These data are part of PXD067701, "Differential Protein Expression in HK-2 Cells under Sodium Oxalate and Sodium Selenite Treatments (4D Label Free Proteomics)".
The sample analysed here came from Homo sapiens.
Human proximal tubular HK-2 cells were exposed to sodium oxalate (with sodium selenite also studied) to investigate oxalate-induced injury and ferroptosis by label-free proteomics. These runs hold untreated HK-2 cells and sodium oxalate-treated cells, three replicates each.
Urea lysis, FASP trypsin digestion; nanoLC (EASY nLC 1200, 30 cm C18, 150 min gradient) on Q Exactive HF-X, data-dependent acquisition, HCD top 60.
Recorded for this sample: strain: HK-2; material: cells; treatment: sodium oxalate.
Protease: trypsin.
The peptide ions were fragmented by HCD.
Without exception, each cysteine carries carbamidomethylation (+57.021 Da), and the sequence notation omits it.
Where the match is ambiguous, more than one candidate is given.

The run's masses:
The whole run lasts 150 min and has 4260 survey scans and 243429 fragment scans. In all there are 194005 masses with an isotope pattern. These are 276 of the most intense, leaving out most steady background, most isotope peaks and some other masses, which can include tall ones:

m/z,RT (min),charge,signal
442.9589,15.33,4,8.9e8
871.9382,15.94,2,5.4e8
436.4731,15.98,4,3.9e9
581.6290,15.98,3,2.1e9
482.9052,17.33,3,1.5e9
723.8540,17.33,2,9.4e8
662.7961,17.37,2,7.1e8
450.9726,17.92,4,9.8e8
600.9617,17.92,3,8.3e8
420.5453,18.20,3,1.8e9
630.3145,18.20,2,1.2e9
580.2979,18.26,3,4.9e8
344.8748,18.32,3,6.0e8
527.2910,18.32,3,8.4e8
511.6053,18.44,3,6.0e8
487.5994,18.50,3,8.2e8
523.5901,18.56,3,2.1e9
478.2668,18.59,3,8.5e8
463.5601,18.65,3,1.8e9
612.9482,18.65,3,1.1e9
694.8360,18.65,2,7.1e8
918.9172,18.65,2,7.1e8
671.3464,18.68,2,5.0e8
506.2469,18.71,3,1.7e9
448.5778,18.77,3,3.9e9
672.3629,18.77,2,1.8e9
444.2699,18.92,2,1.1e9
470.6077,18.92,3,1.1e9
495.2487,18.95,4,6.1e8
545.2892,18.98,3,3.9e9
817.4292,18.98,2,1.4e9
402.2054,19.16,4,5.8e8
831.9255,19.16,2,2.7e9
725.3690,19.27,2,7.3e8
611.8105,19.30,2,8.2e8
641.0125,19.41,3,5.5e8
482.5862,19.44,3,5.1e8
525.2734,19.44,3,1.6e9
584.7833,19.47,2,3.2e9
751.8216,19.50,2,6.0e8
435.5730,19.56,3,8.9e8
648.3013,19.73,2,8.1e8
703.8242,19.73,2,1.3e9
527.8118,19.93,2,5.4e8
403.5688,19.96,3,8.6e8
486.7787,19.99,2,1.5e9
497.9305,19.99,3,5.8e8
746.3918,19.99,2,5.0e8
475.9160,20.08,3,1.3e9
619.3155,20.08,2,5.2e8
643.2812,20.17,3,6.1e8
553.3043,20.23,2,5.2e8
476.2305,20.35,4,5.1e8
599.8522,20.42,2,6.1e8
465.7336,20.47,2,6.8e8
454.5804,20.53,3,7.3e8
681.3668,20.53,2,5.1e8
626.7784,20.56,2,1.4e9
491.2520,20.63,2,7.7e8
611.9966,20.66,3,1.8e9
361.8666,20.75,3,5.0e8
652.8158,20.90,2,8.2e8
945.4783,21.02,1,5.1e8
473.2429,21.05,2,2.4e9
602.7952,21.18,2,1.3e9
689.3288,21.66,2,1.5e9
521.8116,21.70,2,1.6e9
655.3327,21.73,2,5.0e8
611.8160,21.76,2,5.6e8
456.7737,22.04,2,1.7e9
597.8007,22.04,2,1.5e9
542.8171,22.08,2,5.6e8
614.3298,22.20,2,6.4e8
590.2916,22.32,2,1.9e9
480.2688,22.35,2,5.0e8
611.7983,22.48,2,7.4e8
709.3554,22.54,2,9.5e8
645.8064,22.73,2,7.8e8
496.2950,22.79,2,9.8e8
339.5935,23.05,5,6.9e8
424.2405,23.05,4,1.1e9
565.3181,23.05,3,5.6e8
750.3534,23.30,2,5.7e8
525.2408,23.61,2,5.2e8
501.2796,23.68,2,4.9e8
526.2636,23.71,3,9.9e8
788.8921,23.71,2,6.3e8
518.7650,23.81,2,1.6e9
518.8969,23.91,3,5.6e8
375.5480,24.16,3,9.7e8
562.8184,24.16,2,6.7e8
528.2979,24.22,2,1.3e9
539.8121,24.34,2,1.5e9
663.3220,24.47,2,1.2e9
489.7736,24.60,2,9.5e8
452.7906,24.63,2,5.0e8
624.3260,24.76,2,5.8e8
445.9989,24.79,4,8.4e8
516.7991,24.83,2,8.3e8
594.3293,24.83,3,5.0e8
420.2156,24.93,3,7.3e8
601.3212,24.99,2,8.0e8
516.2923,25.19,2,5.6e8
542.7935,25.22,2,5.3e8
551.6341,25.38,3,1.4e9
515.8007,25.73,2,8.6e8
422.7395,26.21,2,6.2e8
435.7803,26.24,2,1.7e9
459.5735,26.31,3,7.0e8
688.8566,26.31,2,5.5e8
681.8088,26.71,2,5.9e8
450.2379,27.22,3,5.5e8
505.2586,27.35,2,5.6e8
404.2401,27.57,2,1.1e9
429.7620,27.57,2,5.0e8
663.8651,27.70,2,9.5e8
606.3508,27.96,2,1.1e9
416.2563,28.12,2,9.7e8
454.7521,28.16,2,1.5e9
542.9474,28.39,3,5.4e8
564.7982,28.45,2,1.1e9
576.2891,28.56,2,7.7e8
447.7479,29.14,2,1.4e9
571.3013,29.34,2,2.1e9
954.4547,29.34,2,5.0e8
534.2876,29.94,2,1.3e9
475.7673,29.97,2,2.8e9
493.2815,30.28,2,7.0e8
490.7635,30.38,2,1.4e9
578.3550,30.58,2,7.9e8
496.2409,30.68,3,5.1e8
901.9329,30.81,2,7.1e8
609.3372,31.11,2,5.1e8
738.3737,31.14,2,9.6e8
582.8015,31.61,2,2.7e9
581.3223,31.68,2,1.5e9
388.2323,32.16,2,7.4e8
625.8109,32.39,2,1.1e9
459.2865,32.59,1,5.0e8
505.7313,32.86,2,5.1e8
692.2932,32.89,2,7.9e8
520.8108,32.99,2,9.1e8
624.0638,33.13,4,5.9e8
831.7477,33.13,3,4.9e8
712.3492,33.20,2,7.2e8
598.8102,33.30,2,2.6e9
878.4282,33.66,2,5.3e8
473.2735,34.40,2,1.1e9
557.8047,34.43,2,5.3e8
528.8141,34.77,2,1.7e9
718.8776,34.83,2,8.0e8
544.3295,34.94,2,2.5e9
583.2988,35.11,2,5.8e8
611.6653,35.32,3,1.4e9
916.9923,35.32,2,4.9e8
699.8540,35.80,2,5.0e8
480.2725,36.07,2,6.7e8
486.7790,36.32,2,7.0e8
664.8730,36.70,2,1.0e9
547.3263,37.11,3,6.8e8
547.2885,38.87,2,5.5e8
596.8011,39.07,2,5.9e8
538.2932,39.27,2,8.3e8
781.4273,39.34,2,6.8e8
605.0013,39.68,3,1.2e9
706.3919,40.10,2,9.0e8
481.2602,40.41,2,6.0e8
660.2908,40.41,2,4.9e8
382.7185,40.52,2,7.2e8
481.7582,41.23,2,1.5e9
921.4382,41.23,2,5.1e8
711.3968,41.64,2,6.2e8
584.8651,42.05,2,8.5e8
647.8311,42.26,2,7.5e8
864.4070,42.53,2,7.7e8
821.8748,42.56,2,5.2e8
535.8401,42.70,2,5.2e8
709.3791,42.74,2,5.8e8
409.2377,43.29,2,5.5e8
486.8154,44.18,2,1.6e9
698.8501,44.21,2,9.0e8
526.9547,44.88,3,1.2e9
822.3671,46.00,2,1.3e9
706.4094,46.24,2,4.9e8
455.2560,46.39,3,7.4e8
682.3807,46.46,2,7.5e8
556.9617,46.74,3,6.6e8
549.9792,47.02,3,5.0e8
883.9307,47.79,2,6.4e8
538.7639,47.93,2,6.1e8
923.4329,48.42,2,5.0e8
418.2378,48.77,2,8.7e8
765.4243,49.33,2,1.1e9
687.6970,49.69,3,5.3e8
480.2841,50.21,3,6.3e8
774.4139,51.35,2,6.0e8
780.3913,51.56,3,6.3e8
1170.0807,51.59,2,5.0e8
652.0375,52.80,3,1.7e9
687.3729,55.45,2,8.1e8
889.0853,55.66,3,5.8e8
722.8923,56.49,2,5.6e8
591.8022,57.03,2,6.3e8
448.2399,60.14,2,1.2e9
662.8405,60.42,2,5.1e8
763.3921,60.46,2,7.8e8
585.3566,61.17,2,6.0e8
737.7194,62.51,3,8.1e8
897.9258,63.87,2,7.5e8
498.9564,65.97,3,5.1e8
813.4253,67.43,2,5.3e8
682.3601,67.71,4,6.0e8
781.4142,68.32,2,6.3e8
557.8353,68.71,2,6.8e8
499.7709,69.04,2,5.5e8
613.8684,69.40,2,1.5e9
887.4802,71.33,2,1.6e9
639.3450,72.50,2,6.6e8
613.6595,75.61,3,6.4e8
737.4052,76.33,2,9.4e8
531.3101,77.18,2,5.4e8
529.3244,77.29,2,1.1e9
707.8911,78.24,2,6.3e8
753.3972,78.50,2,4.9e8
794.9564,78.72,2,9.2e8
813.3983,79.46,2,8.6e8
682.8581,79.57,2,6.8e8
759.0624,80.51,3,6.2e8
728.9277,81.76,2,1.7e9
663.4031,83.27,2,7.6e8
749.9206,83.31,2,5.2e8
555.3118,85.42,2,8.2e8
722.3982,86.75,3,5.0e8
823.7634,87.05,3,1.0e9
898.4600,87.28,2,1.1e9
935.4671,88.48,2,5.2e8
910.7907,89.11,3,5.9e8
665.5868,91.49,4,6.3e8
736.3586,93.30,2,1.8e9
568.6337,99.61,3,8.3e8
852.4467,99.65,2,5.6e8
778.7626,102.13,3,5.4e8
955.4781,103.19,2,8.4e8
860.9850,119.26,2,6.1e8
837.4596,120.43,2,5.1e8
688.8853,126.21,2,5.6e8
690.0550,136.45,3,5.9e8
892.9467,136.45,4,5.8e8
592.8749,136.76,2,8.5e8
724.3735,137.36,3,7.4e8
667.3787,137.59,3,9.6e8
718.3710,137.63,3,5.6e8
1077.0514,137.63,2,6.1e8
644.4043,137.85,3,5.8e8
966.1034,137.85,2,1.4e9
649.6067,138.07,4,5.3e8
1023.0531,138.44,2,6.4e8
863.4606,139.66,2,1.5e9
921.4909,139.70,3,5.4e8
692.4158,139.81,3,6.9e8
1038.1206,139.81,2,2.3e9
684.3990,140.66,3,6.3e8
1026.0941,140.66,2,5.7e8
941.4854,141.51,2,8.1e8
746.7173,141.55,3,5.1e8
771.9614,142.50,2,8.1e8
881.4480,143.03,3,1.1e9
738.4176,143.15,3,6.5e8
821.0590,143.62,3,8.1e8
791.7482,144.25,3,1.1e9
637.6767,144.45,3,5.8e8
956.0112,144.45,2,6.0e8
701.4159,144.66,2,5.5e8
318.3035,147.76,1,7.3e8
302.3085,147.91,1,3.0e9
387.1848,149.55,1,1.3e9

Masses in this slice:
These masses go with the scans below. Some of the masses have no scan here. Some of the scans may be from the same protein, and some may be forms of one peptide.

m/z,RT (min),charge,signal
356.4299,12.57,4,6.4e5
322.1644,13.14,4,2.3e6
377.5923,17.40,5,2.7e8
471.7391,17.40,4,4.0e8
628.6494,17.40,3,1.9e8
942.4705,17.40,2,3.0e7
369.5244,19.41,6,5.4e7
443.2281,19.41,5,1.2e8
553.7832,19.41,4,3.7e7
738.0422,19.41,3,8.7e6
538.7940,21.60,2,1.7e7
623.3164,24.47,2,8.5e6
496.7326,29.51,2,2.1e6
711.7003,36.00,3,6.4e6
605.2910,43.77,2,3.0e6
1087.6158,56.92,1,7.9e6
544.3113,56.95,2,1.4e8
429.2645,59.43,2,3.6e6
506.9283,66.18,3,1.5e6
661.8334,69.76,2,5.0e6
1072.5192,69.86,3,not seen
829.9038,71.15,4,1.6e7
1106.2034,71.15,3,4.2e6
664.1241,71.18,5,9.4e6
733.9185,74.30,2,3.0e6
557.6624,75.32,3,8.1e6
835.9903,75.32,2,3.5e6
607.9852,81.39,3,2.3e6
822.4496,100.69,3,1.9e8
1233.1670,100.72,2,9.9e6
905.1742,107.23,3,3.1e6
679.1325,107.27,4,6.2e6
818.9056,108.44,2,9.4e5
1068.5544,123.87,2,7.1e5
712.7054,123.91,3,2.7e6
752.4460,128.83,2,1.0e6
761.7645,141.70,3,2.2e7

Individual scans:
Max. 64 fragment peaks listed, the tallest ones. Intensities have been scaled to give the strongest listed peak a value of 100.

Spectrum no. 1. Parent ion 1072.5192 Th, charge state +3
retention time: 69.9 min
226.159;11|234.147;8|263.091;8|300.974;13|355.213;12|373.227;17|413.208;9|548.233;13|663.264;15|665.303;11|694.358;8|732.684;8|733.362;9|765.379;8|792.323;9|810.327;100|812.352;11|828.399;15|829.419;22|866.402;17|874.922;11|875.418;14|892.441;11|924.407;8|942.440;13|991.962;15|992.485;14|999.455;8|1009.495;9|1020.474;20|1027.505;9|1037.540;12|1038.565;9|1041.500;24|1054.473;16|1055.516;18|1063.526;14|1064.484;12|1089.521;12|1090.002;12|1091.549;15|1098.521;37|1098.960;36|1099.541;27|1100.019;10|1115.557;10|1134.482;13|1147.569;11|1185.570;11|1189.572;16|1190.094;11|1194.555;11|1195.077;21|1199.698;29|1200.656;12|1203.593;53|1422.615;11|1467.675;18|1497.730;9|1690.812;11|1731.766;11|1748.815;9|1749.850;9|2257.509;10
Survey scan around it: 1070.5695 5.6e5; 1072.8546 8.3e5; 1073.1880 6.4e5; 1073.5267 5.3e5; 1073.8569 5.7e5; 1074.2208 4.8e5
ID: KPFPWGDGNHTLFHNPHVNPLPTGYEDE, probability 0.90
Protein: Cytochrome c oxidase subunit 6A1, mitochondrial (COX6A1, P12074)
Assignments:
* 226.159 = b2
* 263.091 = y2
* 355.213 = b3-H2O
* 373.227 = b3
* 548.233 = internal PTGYE
* 663.264 = internal PTGYED
* 810.327 = y7
* 828.399 = b7
* 866.402 = b15-NH3++
* 874.922 = b15++
* 875.418 = b15++ iso1
* 924.407 = y16-H2O++
* 991.962 = b17++
* 999.455 = b9
* 1041.500 = b18++
* 1089.521 = b19-H2O++
* 1090.002 = b19-NH3++
* 1098.521 = b19++
* 1100.019 = y19-H2O++
* 1134.482 = y10
* 1185.570 = y21-H2O++
* 1194.555 = y21++
* 1195.077 = b21-NH3++
* 1203.593 = b21++
* 1467.675 = y13
* 1497.730 = b13
* 1748.815 = b15

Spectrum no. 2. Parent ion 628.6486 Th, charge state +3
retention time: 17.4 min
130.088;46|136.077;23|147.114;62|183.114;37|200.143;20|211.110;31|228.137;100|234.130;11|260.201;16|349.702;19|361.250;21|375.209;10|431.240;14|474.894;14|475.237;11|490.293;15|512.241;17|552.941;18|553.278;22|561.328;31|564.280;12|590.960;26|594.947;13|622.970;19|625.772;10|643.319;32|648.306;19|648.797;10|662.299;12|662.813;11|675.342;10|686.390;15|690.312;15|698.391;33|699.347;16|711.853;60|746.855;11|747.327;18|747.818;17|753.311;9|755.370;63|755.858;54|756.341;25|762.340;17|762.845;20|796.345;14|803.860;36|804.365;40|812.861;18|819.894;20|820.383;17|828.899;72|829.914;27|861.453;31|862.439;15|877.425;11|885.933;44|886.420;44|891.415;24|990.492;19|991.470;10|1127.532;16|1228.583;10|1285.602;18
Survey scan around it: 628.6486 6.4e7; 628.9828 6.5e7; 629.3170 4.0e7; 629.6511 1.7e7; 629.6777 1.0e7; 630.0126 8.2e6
ID: LNFSHGTHEYHAETIK, probability 0.99
Protein: Pyruvate kinase PKM (PKM, P14618)
Assignments:
* 130.088 = y1-NH3
* 136.077 = imm(Y)
* 147.114 = y1
* 200.143 = a2
* 211.110 = b2-NH3
* 228.137 = b2
* 260.201 = y2
* 349.702 = y6++
* 361.250 = y3
* 375.209 = b3
* 431.240 = y7++
* 490.293 = y4
* 512.241 = b9++
* 561.328 = y5
* 564.280 = y9++
* 622.970 = precursor-NH3+++
* 643.319 = y11++
* 662.299 = b11++
* 698.391 = y6
* 711.853 = y12++
* 746.855 = y13-NH3++
* 755.370 = y13++
* 762.340 = b13++
* 762.845 = b13++ iso1
* 803.860 = b14-H2O++
* 804.365 = b14-NH3++
* 812.861 = b14++
* 819.894 = y14-H2O++
* 820.383 = y14-NH3++
* 828.899 = y14++
* 861.453 = y7
* 877.425 = y15-NH3++
* 885.933 = y15++
* 990.492 = y8
* 1127.532 = y9
* 1228.583 = y10
* 1285.602 = y11

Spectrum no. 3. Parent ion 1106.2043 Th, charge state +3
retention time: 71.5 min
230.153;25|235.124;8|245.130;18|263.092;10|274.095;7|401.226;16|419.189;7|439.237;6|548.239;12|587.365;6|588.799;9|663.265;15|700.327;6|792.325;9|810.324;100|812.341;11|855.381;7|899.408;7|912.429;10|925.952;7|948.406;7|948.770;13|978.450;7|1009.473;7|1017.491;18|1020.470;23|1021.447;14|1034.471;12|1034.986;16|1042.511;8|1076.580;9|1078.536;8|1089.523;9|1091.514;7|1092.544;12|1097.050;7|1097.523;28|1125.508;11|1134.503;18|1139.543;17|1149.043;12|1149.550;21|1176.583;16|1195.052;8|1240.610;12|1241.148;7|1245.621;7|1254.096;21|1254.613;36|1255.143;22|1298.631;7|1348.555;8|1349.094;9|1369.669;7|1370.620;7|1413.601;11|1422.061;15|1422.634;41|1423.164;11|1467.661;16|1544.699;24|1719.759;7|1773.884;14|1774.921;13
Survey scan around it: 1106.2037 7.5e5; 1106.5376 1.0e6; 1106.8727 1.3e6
Relative to scan 1, this peptide measures about 101.06 Da heavier. Shared peaks include that scan's y2, y7, y10 and y13. Shifted by that mass, divided by the ion's charge: scan 1's b17++ to 1042.511 (b18++ here), b19++ to 1149.043 (b20++ here).
ID: TKPFPWGDGNHTLFHNPHVNPLPTGYEDE, probability 0.90
Protein: Cytochrome c oxidase subunit 6A1, mitochondrial (COX6A1, P12074)
Assignments:
* 230.153 = b2
* 263.092 = y2
* 548.239 = internal PTGYE
* 663.265 = internal PTGYED
* 792.325 = y7-H2O
* 810.324 = y7
* 912.429 = b8-NH3
* 1020.470 = y9
* 1042.511 = b18++
* 1134.503 = y10
* 1149.043 = b20++
* 1149.550 = b20++ iso1
* 1245.621 = b22-NH3++
* 1370.620 = y12
* 1467.661 = y13

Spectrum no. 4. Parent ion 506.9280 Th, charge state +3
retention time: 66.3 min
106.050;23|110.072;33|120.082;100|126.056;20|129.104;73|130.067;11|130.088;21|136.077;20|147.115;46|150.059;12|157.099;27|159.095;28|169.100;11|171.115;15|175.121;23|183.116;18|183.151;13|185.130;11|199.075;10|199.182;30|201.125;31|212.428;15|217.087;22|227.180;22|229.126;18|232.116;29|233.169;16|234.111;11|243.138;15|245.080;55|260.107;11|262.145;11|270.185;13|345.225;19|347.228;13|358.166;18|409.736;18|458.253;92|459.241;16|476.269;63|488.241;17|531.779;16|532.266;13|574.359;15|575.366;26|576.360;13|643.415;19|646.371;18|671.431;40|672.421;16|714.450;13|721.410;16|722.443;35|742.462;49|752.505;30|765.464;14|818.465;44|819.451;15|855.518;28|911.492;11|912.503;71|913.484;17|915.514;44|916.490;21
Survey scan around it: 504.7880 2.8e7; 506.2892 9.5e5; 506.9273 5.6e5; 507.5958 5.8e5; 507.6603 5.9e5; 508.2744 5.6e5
ID: DEILEASDGIMVAR, probability 0.80
Protein: Pyruvate kinase PKM (PKM, P14618), if the peptide is right
Assignments:
* 175.121 = y1
* 217.087 = a2
* 229.126 = y2-NH3
* 245.080 = b2
* 345.225 = y3
* 358.166 = b3
* 459.241 = y4-NH3
* 476.269 = y4
* 646.371 = y6

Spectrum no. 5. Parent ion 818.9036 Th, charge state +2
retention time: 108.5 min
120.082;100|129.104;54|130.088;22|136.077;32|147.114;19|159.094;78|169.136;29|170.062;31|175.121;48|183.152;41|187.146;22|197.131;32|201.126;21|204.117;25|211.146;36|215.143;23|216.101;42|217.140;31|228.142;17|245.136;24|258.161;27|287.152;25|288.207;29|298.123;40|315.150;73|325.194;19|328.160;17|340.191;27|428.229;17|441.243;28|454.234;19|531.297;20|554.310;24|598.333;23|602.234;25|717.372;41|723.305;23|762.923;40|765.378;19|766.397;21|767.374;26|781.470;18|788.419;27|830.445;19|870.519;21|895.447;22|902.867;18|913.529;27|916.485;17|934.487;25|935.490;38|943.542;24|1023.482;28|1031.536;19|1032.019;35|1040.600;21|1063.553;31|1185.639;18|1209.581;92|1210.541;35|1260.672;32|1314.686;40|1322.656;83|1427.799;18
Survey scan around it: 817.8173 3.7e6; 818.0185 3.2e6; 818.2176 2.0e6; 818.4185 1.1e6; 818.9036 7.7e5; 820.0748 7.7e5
ID: WQIGEQEFEALMR, probability 0.99
Protein: Alpha-adducin (ADD1, P35611)
Assignments:
* 120.082 = imm(F)
* 159.094 = imm(W)
* 175.121 = y1
* 287.152 = a2
* 298.123 = b2-NH3
* 315.150 = b2
* 428.229 = b3
* 766.397 = y6
* 895.447 = y7
* 1023.482 = y8
* 1209.581 = y10
* 1322.656 = y11

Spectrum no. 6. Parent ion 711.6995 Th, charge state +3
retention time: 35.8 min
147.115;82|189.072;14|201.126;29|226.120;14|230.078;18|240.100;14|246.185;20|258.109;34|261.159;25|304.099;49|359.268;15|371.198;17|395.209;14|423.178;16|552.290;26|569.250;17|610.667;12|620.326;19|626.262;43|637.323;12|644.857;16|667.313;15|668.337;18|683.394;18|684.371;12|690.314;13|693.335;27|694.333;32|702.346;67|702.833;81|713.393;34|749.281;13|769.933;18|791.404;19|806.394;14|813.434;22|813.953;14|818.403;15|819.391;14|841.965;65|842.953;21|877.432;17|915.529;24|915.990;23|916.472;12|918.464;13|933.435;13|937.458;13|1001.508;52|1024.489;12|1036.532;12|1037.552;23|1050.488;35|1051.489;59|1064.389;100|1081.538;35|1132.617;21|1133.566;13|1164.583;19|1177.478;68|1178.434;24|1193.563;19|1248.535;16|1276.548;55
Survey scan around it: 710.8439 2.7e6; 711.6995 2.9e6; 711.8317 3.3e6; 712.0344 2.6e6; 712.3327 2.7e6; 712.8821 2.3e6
ID: MGDFGSIHRPGIVVDYQNK, probability 0.99
Protein: DBIRD complex subunit ZNF326 (ZNF326, Q5BKZ1)
Assignments:
* 147.115 = y1
* 189.072 = b2
* 261.159 = y2
* 304.099 = b3
* 395.209 = internal GSIH
* 552.290 = y4
* 610.667 = y16+++
* 644.857 = y11++
* 667.313 = y5
* 713.393 = y12++
* 769.933 = y13++
* 791.404 = b15++
* 841.965 = y15++
* 1001.508 = y18++
* 1132.617 = y10

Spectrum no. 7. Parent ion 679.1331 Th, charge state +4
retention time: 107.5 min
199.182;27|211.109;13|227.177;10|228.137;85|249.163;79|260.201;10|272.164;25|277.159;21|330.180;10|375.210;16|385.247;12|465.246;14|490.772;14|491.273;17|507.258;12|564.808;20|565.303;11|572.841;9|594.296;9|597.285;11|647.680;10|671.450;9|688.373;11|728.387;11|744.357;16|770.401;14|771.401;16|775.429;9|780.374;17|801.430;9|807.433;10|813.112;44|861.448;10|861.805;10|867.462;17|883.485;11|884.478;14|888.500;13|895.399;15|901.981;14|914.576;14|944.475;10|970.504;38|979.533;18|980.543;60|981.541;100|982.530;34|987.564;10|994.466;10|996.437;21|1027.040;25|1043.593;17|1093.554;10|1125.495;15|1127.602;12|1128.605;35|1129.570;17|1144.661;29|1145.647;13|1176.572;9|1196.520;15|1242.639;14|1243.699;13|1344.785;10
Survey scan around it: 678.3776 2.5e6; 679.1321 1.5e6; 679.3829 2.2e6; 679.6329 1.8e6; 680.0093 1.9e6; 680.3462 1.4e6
ID: IYSALILHDDEVTVTEDKINALIK, probability 0.90
Protein: Large ribosomal subunit protein P1 (RPLP1, P05386)
Assignments:
* 249.163 = a2
* 260.201 = y2
* 272.164 = internal SAL
* 277.159 = b2
* 385.247 = internal SALI
* 572.841 = y10++
* 671.450 = y6
* 813.112 = y22+++
* 867.462 = y23+++
* 901.981 = y16++
* 914.576 = y8
* 970.504 = y17++
* 1027.040 = y18++
* 1043.593 = y9
* 1144.661 = y10
* 1344.785 = y12

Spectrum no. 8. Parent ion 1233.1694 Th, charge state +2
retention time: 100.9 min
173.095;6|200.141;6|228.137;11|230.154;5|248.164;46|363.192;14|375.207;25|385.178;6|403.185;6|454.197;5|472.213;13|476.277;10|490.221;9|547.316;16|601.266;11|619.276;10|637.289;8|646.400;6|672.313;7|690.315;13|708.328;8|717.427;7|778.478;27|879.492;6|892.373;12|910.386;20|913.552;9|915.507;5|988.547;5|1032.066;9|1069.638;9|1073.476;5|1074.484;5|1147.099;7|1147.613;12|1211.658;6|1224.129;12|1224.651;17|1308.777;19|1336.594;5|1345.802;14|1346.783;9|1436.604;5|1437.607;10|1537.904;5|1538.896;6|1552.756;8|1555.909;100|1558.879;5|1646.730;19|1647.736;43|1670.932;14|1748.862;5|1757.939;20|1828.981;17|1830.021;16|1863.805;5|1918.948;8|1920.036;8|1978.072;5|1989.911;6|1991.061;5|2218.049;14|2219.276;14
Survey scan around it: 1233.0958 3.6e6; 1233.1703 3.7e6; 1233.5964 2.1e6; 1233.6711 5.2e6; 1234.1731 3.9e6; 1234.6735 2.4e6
ID: TATESFASDPILYRPVAVALDTK, probability 0.99
Protein: Pyruvate kinase PKM (PKM, P14618)
Assignments:
* 173.095 = b2
* 230.154 = y2-H2O
* 248.164 = y2
* 363.192 = y3
* 385.178 = b4-H2O
* 403.185 = b4
* 472.213 = b5-H2O
* 476.277 = y4
* 490.221 = b5
* 547.316 = y5
* 619.276 = b6-H2O
* 637.289 = b6
* 690.315 = b7-H2O
* 708.328 = b7
* 717.427 = y7
* 778.478 = y14++
* 879.492 = y16++
* 892.373 = b9-H2O
* 910.386 = b9
* 913.552 = y9
* 988.547 = y18++
* 1032.066 = y19++
* 1069.638 = y10
* 1147.099 = y21++
* 1224.129 = precursor-H2O++
* 1224.651 = precursor-NH3++
* 1345.802 = y12
* 1537.904 = y14-H2O
* 1538.896 = y14-NH3
* 1552.756 = b14
* 1555.909 = y14
* 1670.932 = y15
* 1748.862 = b16
* 1828.981 = y17

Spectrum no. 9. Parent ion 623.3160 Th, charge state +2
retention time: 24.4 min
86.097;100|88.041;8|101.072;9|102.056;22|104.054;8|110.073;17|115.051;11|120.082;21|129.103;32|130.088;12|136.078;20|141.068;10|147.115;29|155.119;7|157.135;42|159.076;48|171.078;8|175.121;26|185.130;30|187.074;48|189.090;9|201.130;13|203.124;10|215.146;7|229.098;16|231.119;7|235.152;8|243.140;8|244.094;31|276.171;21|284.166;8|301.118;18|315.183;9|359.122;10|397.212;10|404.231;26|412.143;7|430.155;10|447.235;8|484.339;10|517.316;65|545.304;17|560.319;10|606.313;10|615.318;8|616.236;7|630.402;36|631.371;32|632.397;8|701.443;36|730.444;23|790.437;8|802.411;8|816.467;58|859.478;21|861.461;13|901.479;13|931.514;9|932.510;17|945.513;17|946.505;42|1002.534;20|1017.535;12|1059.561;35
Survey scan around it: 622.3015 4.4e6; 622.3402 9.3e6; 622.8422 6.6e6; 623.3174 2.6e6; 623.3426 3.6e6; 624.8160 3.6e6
ID: DAGGEDAILQTR, probability 0.99
Protein: Ubiquitin-like-conjugating enzyme ATG3 (ATG3, Q9NT62)
Assignments:
* 86.097 = imm(L/I)
* 88.041 = a1
* 101.072 = imm(Q)
* 102.056 = imm(E)
* 115.051 = internal GG
* 157.135 = internal AI-CO
* 159.076 = a2
* 175.121 = y1
* 185.130 = internal AI
* 187.074 = b2
* 244.094 = b3
* 276.171 = y2
* 301.118 = b4
* 359.122 = internal GGED
* 404.231 = y3
* 517.316 = y4
* 630.402 = y5
* 701.443 = y6
* 816.467 = y7
* 945.513 = y8
* 1002.534 = y9
* 1059.561 = y10

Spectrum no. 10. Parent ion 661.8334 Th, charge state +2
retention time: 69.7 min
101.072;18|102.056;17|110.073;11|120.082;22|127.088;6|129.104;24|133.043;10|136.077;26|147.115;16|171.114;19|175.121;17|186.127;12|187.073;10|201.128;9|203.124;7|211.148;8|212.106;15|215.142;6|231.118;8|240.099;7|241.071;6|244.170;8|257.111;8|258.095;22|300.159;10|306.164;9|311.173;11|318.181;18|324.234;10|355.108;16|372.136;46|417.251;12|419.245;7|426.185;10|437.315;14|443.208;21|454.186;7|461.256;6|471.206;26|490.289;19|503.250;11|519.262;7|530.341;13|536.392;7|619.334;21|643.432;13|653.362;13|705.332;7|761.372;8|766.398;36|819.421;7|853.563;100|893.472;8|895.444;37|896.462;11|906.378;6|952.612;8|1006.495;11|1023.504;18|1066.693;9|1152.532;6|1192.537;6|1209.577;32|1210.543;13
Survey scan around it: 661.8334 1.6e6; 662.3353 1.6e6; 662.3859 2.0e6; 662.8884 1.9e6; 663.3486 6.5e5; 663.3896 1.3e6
Compared with scan 5, this peptide measures about 314.14 Da lighter. Recurring here: that scan's y1, y6, y7, y8 and y10.
ID: IGEQEFEALMR, probability 0.99
Protein: Alpha-adducin (ADD1, P35611)
Assignments:
* 101.072 = imm(Q)
* 102.056 = imm(E)
* 120.082 = imm(F)
* 171.114 = b2
* 175.121 = y1
* 300.159 = b3
* 306.164 = y2
* 419.245 = y3
* 490.289 = y4
* 503.250 = y8-H2O++
* 619.334 = y5
* 766.398 = y6
* 895.444 = y7
* 1006.495 = y8-NH3
* 1023.504 = y8
* 1152.532 = y9
* 1192.537 = y10-NH3
* 1209.577 = y10

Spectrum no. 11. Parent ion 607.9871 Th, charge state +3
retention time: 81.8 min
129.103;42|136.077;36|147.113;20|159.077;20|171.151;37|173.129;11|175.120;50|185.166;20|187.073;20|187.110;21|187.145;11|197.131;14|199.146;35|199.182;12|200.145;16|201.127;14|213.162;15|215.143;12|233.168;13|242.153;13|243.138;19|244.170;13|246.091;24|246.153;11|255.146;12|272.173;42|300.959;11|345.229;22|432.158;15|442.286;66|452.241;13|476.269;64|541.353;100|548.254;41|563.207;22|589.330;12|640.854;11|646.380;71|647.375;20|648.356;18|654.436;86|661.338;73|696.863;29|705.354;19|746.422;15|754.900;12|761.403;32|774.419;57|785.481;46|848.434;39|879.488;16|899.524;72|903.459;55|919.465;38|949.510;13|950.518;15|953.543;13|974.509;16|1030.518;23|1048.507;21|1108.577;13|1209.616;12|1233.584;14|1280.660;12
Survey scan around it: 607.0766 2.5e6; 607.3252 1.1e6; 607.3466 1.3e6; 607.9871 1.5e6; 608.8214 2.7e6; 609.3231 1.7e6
ID: RFDEILEASDGIMVAR, probability 0.99
Protein: Pyruvate kinase PKM (PKM, P14618)
Assignments:
* 175.120 = y1
* 246.153 = y2
* 345.229 = y3
* 452.241 = b7++
* 476.269 = y4
* 548.254 = b4
* 646.380 = y6
* 661.338 = b5
* 746.422 = a6
* 761.403 = y7
* 774.419 = b6
* 848.434 = y8
* 903.459 = b7
* 919.465 = y9
* 974.509 = b8
* 1030.518 = y10-H2O
* 1048.507 = y10
* 1233.584 = b11

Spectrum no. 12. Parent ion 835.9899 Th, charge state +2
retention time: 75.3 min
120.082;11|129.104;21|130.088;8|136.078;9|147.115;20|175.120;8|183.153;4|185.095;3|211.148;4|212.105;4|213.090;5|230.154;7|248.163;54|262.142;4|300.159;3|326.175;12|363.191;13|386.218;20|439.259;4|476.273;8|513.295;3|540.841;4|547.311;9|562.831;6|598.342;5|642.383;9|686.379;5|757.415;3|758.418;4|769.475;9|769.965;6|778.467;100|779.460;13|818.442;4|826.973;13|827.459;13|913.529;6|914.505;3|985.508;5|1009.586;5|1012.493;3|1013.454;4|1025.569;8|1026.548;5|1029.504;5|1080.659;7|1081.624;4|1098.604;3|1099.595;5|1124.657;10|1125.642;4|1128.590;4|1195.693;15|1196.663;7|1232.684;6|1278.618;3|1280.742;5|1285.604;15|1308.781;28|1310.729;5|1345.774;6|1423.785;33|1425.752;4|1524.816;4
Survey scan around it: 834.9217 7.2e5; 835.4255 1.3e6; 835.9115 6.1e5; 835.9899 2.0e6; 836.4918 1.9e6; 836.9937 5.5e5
Against scan 8, this peptide measures about 794.36 Da lighter. The peaks in common include that scan's y2, y3, y4, y5, y12 and y14++.
ID: DPILYRPVAVALDTK, probability 0.99
Protein: Pyruvate kinase PKM (PKM, P14618)
Assignments:
* 129.104 = y1-H2O
* 130.088 = y1-NH3
* 136.078 = imm(Y)
* 147.115 = y1
* 185.095 = a2
* 213.090 = b2
* 230.154 = y2-H2O
* 248.163 = y2
* 300.159 = internal ALD
* 326.175 = b3
* 363.191 = y3
* 439.259 = b4
* 476.273 = y4
* 513.295 = b9++
* 547.311 = y5
* 562.831 = b10++
* 598.342 = b11++
* 758.418 = b6
* 769.965 = y14-NH3++
* 778.467 = y14++
* 826.973 = precursor-H2O++
* 827.459 = precursor-NH3++
* 913.529 = y9
* 1025.569 = b9
* 1124.657 = b10
* 1195.693 = b11
* 1232.684 = y11
* 1308.781 = b12
* 1345.774 = y12
* 1423.785 = b13
* 1524.816 = b14

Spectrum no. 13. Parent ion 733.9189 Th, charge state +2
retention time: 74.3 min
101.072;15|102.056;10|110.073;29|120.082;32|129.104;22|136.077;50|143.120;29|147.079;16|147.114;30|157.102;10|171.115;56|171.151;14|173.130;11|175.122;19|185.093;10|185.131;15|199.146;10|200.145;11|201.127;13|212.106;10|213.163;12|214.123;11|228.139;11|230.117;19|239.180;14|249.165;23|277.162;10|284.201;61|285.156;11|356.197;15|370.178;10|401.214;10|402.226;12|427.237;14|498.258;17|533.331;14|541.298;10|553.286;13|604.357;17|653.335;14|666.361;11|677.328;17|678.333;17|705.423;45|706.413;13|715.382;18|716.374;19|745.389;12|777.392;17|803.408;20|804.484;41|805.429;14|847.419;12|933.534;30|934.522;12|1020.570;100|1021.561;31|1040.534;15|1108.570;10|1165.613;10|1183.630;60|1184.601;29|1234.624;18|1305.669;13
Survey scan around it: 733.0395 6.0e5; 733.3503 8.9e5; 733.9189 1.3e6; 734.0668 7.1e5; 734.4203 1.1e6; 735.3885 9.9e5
ID: GLLYSEVTASSLVK, probability 0.99
Protein: Alpha-adducin (ADD1, P35611)
Assignments:
* 102.056 = imm(E)
* 129.104 = y1-H2O
* 136.077 = imm(Y)
* 143.120 = a2
* 147.114 = y1
* 171.115 = b2
* 173.130 = internal VT-CO
* 201.127 = internal VT
* 213.163 = internal LV
* 284.201 = b3
* 533.331 = y5
* 705.423 = y7
* 804.484 = y8
* 933.534 = y9
* 1020.570 = y10
* 1108.570 = b11
* 1165.613 = y11-H2O
* 1183.630 = y11

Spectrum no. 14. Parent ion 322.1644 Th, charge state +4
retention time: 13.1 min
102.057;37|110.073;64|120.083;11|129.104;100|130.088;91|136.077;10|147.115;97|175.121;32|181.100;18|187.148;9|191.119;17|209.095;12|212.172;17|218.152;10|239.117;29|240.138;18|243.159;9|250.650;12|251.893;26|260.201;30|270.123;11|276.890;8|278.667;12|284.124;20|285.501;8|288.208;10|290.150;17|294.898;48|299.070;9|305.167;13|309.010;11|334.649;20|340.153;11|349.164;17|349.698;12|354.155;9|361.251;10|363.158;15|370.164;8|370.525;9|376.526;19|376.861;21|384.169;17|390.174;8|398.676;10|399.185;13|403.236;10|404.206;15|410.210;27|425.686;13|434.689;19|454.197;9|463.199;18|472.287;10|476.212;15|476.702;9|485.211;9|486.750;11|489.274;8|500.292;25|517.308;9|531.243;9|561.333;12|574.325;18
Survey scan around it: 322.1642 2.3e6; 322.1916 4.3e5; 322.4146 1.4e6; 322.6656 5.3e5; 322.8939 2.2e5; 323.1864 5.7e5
Compared with scan 2, this peptide measures about 598.30 Da lighter. Recurring here: that scan's y1, y2, y3, y5 and y6++. Shifted by that mass, divided by the ion's charge: scan 2's b11++ to 363.158 (b6++ here), b13++ to 463.199 (b8++ here).
ID: GTHEYHAETIK, probability 0.99
Protein: Pyruvate kinase PKM (PKM, P14618)
Assignments:
* 102.057 = imm(E)
* 110.073 = imm(H)
* 129.104 = y1-H2O
* 130.088 = y1-NH3
* 136.077 = imm(Y)
* 147.115 = y1
* 260.201 = y2
* 349.698 = y6++
* 354.155 = b6-H2O++
* 361.251 = y3
* 363.158 = b6++
* 376.526 = y9+++
* 376.861 = y9+++ iso1
* 398.676 = b7++
* 410.210 = y10+++
* 454.197 = b8-H2O++
* 463.199 = b8++
* 472.287 = y4-H2O
* 486.750 = y8-H2O++
* 561.333 = y5

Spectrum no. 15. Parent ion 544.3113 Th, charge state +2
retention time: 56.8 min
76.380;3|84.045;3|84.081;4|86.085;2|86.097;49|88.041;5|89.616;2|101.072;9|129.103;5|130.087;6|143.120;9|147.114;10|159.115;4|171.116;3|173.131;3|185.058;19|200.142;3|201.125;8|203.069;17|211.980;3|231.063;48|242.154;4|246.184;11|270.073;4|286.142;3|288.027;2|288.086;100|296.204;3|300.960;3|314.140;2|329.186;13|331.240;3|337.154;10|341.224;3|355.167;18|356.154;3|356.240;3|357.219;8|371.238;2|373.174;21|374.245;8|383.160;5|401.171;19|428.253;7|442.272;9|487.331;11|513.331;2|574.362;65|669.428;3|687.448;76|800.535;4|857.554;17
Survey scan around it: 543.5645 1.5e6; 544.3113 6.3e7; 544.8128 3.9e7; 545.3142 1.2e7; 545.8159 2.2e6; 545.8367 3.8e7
ID: DDGLISLQVK, probability 0.99
Protein: Pyruvate kinase PKM (PKM, P14618)
Assignments:
* 84.045 = imm(Q-NH3)
* 84.081 = imm(K-NH3)
* 86.097 = imm(L/I)
* 88.041 = a1
* 101.072 = imm(Q)
* 129.103 = y1-H2O
* 130.087 = y1-NH3
* 143.120 = internal GL-CO
* 147.114 = y1
* 171.116 = internal GL
* 173.131 = internal IS-CO
* 201.125 = internal IS
* 203.069 = a2
* 231.063 = b2
* 242.154 = internal LQ
* 246.184 = y2
* 270.073 = b3-H2O
* 286.142 = internal DGL
* 288.086 = b3
* 329.186 = internal SLQ
* 341.224 = internal LQV
* 357.219 = y3-NH3
* 373.174 = a4
* 374.245 = y3
* 383.160 = b4-H2O
* 401.171 = b4
* 428.253 = internal SLQV
* 442.272 = internal ISLQ
* 487.331 = y4
* 574.362 = y5
* 687.448 = y6
* 800.535 = y7
* 857.554 = y8

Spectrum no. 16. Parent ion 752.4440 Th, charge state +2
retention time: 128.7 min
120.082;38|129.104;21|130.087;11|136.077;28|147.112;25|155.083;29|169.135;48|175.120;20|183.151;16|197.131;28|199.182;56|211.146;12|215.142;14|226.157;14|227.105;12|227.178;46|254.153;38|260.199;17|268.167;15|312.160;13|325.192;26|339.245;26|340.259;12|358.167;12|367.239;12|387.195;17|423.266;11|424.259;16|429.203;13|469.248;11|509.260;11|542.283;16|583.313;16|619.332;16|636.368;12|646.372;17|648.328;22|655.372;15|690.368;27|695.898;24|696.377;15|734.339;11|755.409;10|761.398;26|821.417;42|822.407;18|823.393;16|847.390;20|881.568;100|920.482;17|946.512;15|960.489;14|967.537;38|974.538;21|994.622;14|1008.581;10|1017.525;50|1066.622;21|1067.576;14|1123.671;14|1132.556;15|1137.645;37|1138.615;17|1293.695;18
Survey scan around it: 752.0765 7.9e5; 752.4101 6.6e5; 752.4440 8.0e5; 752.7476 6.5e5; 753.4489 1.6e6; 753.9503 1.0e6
ID: LPGVAVSMLNVYLK, probability 0.99
Protein: Cytochrome c oxidase subunit 6A1, mitochondrial (COX6A1, P12074)
Assignments:
* 129.104 = y1-H2O
* 130.087 = y1-NH3
* 136.077 = imm(Y)
* 147.112 = y1
* 183.151 = a2
* 211.146 = b2
* 260.199 = y2
* 268.167 = b3
* 367.239 = b4
* 423.266 = y3
* 636.368 = y5
* 695.898 = y13++
* 755.409 = b8
* 967.537 = y8
* 1137.645 = y10

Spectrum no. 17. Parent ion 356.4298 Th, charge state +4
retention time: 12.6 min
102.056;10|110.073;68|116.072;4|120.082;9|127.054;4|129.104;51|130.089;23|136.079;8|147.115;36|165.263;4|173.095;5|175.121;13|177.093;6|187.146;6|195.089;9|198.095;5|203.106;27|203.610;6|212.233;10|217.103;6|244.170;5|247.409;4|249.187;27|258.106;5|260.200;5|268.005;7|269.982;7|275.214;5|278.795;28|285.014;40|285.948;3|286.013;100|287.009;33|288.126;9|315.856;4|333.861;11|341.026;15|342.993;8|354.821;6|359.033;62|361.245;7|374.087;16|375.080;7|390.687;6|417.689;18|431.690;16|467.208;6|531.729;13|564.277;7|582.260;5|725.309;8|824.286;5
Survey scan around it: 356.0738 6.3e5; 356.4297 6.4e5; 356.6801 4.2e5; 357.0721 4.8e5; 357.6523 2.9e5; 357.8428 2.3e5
Compared with scan 14, the neutral mass is about 137.06 Da heavier. Recurring here: scan 14's y1, y2 and y3. Moved by the same mass, divided by the ion's charge: that scan's b6++ to 431.690 (b7++ here), b7++ to 467.208 (b8++ here), b8++ to 531.729 (b9++ here).
ID: HGTHEYHAETIK, probability 0.99
Protein: Pyruvate kinase PKM (PKM, P14618)
Assignments:
* 102.056 = imm(E)
* 110.073 = imm(H)
* 129.104 = y1-H2O
* 130.089 = y1-NH3
* 136.079 = imm(Y)
* 147.115 = y1
* 195.089 = b2
* 217.103 = b4++
* 260.200 = y2
* 288.126 = b7+++
* 354.821 = b9+++
* 361.245 = y3
* 431.690 = b7++
* 467.208 = b8++
* 531.729 = b9++
* 564.277 = y9++
* 582.260 = b10++
* 725.309 = b6

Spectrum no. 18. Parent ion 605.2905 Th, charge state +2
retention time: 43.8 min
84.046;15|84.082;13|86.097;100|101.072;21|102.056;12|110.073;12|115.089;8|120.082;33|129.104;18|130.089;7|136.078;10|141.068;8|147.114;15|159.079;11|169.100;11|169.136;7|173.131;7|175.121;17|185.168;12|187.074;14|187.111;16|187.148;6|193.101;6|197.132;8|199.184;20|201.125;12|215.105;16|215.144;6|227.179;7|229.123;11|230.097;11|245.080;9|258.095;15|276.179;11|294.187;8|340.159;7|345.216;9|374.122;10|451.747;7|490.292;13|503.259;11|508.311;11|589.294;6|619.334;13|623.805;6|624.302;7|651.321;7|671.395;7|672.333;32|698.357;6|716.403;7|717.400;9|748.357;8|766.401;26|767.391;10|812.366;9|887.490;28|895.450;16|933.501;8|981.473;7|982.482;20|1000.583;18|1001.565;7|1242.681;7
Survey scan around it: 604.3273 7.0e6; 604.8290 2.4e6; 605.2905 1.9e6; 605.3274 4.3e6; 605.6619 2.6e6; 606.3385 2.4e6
Compared with scan 10, this peptide measures about 113.09 Da lighter. The peaks in common include that scan's y1, y4, y5, y6 and y7. Moved by the same mass: scan 10's b3 to 187.074 (b2 here).
ID: GEQEFEALMR, probability 0.90
Protein: Alpha-adducin (ADD1, P35611)
Assignments:
* 84.046 = imm(E-H2O)
* 86.097 = imm(L/I)
* 101.072 = imm(Q)
* 102.056 = imm(E)
* 120.082 = imm(F)
* 159.079 = a2
* 175.121 = y1
* 187.074 = b2
* 490.292 = y4
* 619.334 = y5
* 766.401 = y6
* 895.450 = y7

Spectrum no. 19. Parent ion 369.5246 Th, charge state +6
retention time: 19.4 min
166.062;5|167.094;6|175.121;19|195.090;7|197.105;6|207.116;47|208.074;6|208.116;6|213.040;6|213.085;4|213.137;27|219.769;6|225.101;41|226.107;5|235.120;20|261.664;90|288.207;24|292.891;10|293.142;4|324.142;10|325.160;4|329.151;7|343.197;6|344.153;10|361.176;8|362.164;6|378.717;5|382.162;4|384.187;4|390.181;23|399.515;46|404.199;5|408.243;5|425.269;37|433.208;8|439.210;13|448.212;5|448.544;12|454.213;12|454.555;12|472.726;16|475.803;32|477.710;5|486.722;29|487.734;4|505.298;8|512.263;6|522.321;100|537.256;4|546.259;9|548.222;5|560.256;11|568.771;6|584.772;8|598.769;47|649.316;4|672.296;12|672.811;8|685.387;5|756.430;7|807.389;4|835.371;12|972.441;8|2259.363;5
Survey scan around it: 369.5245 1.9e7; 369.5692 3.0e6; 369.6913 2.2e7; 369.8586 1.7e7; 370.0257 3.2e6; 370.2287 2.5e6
ID: SHHGEHERPEFIAYPHLR, probability 0.99
Protein: Cytochrome c oxidase subunit 6A1, mitochondrial (COX6A1, P12074)
Assignments:
* 167.094 = internal HG-CO
* 175.121 = y1
* 195.090 = internal HG
* 197.105 = a2
* 213.137 = y3++
* 225.101 = b2
* 235.120 = internal PH
* 261.664 = y4++
* 288.207 = y2
* 343.197 = y5++
* 344.153 = b3-H2O
* 362.164 = b3
* 378.717 = y6++
* 399.515 = b10+++
* 408.243 = y3-NH3
* 425.269 = y3
* 448.544 = b11+++
* 505.298 = y4-NH3
* 522.321 = y4
* 548.222 = b5
* 598.769 = b10++
* 672.296 = b11++
* 685.387 = y5
* 756.430 = y6

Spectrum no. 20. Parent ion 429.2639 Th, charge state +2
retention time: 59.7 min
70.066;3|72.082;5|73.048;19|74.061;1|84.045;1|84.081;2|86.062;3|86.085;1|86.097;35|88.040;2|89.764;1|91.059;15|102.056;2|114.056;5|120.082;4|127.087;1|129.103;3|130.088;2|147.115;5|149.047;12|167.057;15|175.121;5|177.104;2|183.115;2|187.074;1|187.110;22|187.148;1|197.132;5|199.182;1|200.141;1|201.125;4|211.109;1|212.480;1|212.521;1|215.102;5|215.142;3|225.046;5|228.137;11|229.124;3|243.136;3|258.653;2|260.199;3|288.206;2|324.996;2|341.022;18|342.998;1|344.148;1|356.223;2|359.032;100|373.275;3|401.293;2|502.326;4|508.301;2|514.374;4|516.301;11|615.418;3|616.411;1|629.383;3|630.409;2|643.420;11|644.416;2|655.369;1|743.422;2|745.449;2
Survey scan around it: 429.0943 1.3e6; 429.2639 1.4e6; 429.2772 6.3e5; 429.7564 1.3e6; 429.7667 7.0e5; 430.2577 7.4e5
ID: DVELLLR, probability 0.65
Protein: Complex III assembly factor LYRM7 (LYRM7, Q5U5X0), if the peptide is right
Assignments:
* 72.082 = imm(V)
* 84.045 = imm(E-H2O)
* 86.097 = imm(L/I)
* 88.040 = a1
* 102.056 = imm(E)
* 175.121 = y1
* 187.110 = a2
* 215.102 = b2
* 288.206 = y2
* 344.148 = b3
* 356.223 = internal ELL
* 401.293 = y3
* 514.374 = y4
* 643.420 = y5

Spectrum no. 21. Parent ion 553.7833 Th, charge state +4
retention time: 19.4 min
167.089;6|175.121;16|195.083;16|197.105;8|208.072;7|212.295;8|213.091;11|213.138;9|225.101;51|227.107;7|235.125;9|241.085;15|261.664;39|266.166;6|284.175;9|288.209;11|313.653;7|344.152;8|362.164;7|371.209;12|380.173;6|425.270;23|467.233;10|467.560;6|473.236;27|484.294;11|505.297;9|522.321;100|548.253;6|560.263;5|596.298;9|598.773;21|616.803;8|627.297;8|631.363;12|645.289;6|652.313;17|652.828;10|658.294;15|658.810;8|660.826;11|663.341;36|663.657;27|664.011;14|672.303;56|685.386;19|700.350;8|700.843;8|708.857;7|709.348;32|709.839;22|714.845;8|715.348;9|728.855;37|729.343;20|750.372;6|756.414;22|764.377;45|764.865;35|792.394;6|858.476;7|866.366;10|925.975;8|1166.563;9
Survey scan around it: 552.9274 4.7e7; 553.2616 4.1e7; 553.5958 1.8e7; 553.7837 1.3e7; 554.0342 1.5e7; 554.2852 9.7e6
Same neutral mass as scan 19, at another charge and at about the same time. Recurring here: that scan's y1, y2, y3, y3++, y4, y4++, y5 and y6.
ID: SHHGEHERPEFIAYPHLR, probability 0.99
Protein: Cytochrome c oxidase subunit 6A1, mitochondrial (COX6A1, P12074)
Assignments:
* 175.121 = y1
* 197.105 = a2
* 213.138 = y3++
* 225.101 = b2
* 227.107 = internal PE
* 261.664 = y4++
* 288.209 = y2
* 344.152 = b3-H2O
* 362.164 = b3
* 425.270 = y3
* 505.297 = y4-NH3
* 522.321 = y4
* 598.773 = b10++
* 663.341 = y16+++
* 672.303 = b11++
* 685.386 = y5
* 728.855 = b12++
* 756.414 = y6
* 764.377 = b13++
* 925.975 = y15++

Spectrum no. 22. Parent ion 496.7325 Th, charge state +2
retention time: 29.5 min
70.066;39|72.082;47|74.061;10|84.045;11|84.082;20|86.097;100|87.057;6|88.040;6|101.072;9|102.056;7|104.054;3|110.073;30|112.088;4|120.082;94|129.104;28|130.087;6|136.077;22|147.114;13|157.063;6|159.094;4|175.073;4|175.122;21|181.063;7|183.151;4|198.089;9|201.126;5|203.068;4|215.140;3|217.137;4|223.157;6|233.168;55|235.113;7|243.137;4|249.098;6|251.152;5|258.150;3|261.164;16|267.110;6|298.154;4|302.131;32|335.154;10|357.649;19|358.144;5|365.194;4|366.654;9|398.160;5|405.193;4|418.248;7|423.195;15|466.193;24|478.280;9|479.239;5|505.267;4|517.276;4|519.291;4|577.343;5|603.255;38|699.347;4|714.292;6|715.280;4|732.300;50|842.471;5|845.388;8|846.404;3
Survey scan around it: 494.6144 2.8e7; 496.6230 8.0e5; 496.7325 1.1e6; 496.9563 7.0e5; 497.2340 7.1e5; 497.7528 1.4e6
ID: FLEHMCR, probability 0.99
Protein: Pyruvate kinase PKM (PKM, P14618)
Assignments:
* 84.045 = imm(E-H2O)
* 86.097 = imm(L/I)
* 102.056 = imm(E)
* 104.054 = imm(M)
* 110.073 = imm(H)
* 112.088 = imm(R-NH3)
* 120.082 = imm(F)
* 175.122 = y1
* 215.140 = internal LE-CO
* 233.168 = a2
* 243.137 = internal LE
* 261.164 = b2
* 267.110 = internal EH
* 302.131 = y4++
* 335.154 = y2
* 357.649 = y5-H2O++
* 358.144 = y5-NH3++
* 366.654 = y5++
* 423.195 = y6++
* 466.193 = y3
* 603.255 = y4
* 714.292 = y5-H2O
* 715.280 = y5-NH3
* 732.300 = y5
* 845.388 = y6

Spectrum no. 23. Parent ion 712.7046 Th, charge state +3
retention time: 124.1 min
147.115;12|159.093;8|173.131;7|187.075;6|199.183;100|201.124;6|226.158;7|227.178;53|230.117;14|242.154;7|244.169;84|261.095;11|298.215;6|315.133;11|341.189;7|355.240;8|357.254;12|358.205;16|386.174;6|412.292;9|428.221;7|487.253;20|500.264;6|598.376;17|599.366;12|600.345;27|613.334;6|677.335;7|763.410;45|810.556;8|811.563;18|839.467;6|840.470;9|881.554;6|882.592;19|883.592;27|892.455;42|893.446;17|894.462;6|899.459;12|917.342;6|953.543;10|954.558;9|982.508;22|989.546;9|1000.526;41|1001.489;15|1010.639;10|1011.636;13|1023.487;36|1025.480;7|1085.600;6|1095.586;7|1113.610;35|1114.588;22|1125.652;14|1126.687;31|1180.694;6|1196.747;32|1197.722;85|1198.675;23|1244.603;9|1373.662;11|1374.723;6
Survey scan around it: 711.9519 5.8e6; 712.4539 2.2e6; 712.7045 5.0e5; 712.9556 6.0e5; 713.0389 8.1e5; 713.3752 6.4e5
ID: KGIIWGEDTLMEYLENPK, probability 0.99
Protein: Cytochrome c (CYCS, P99999)
Assignments:
* 147.115 = y1
* 159.093 = imm(W)
* 226.158 = y2-H2O
* 244.169 = y2
* 341.189 = y3-NH3
* 358.205 = y3
* 412.292 = b4
* 487.253 = y4
* 598.376 = b5
* 600.345 = y5
* 763.410 = y6
* 892.455 = y7
* 899.459 = b8
* 982.508 = b9-H2O
* 1000.526 = b9
* 1023.487 = y8
* 1095.586 = b10-H2O
* 1113.610 = b10
* 1373.662 = b12

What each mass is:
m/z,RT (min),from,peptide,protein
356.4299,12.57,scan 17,HGTHEYHAETIK,PKM
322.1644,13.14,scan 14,GTHEYHAETIK,PKM
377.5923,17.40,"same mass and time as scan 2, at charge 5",LNFSHGTHEYHAETIK,PKM
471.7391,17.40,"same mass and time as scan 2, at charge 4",LNFSHGTHEYHAETIK,PKM
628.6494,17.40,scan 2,LNFSHGTHEYHAETIK,PKM
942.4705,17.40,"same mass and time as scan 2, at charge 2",LNFSHGTHEYHAETIK,PKM
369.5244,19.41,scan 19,SHHGEHERPEFIAYPHLR,COX6A1
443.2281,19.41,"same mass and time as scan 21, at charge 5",SHHGEHERPEFIAYPHLR,COX6A1
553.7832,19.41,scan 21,SHHGEHERPEFIAYPHLR,COX6A1
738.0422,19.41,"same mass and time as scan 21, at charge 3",SHHGEHERPEFIAYPHLR,COX6A1
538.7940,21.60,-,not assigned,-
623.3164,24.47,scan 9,DAGGEDAILQTR,ATG3
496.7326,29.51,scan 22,FLEHMCR,PKM
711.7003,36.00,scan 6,MGDFGSIHRPGIVVDYQNK,ZNF326
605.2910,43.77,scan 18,GEQEFEALMR,ADD1
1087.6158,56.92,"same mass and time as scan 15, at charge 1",DDGLISLQVK,PKM
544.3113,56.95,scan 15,DDGLISLQVK,PKM
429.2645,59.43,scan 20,DVELLLR (uncertain),"LYRM7, if the peptide is right"
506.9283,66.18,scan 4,DEILEASDGIMVAR (uncertain),"PKM, if the peptide is right"
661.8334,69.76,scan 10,IGEQEFEALMR,ADD1
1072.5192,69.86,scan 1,KPFPWGDGNHTLFHNPHVNPLPTGYEDE,COX6A1
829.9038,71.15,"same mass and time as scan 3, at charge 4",TKPFPWGDGNHTLFHNPHVNPLPTGYEDE,COX6A1
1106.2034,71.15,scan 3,TKPFPWGDGNHTLFHNPHVNPLPTGYEDE,COX6A1
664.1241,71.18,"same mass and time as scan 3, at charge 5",TKPFPWGDGNHTLFHNPHVNPLPTGYEDE,COX6A1
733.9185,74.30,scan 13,GLLYSEVTASSLVK,ADD1
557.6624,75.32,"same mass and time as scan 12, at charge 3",DPILYRPVAVALDTK,PKM
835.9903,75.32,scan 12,DPILYRPVAVALDTK,PKM
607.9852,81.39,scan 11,RFDEILEASDGIMVAR,PKM
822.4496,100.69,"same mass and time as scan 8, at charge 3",TATESFASDPILYRPVAVALDTK,PKM
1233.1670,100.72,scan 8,TATESFASDPILYRPVAVALDTK,PKM
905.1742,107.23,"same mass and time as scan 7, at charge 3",IYSALILHDDEVTVTEDKINALIK,RPLP1
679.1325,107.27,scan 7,IYSALILHDDEVTVTEDKINALIK,RPLP1
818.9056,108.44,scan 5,WQIGEQEFEALMR,ADD1
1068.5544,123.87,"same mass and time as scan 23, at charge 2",KGIIWGEDTLMEYLENPK,CYCS
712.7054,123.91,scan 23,KGIIWGEDTLMEYLENPK,CYCS
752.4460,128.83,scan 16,LPGVAVSMLNVYLK,COX6A1
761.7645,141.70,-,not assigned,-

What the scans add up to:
- Scans 1, 3, 16, 19 and 21: 4 peptides of Cytochrome c oxidase subunit 6A1, mitochondrial (COX6A1, P12074). These scans cover residues 47-78 and 81-109 of its 109 residues.
- Scans 2, 8, 11, 12, 14, 15, 17 and 22: 8 peptides of Pyruvate kinase PKM (PKM, P14618). These scans cover residues 26-32, 74-89, 93-115, 177-186 and 279-294 of its 531 residues. Scan 4 may belong here too.
- Scans 5, 10, 13 and 18: 4 peptides of Alpha-adducin (ADD1, P35611). These scans cover residues 186-199 and 370-382 of its 737 residues.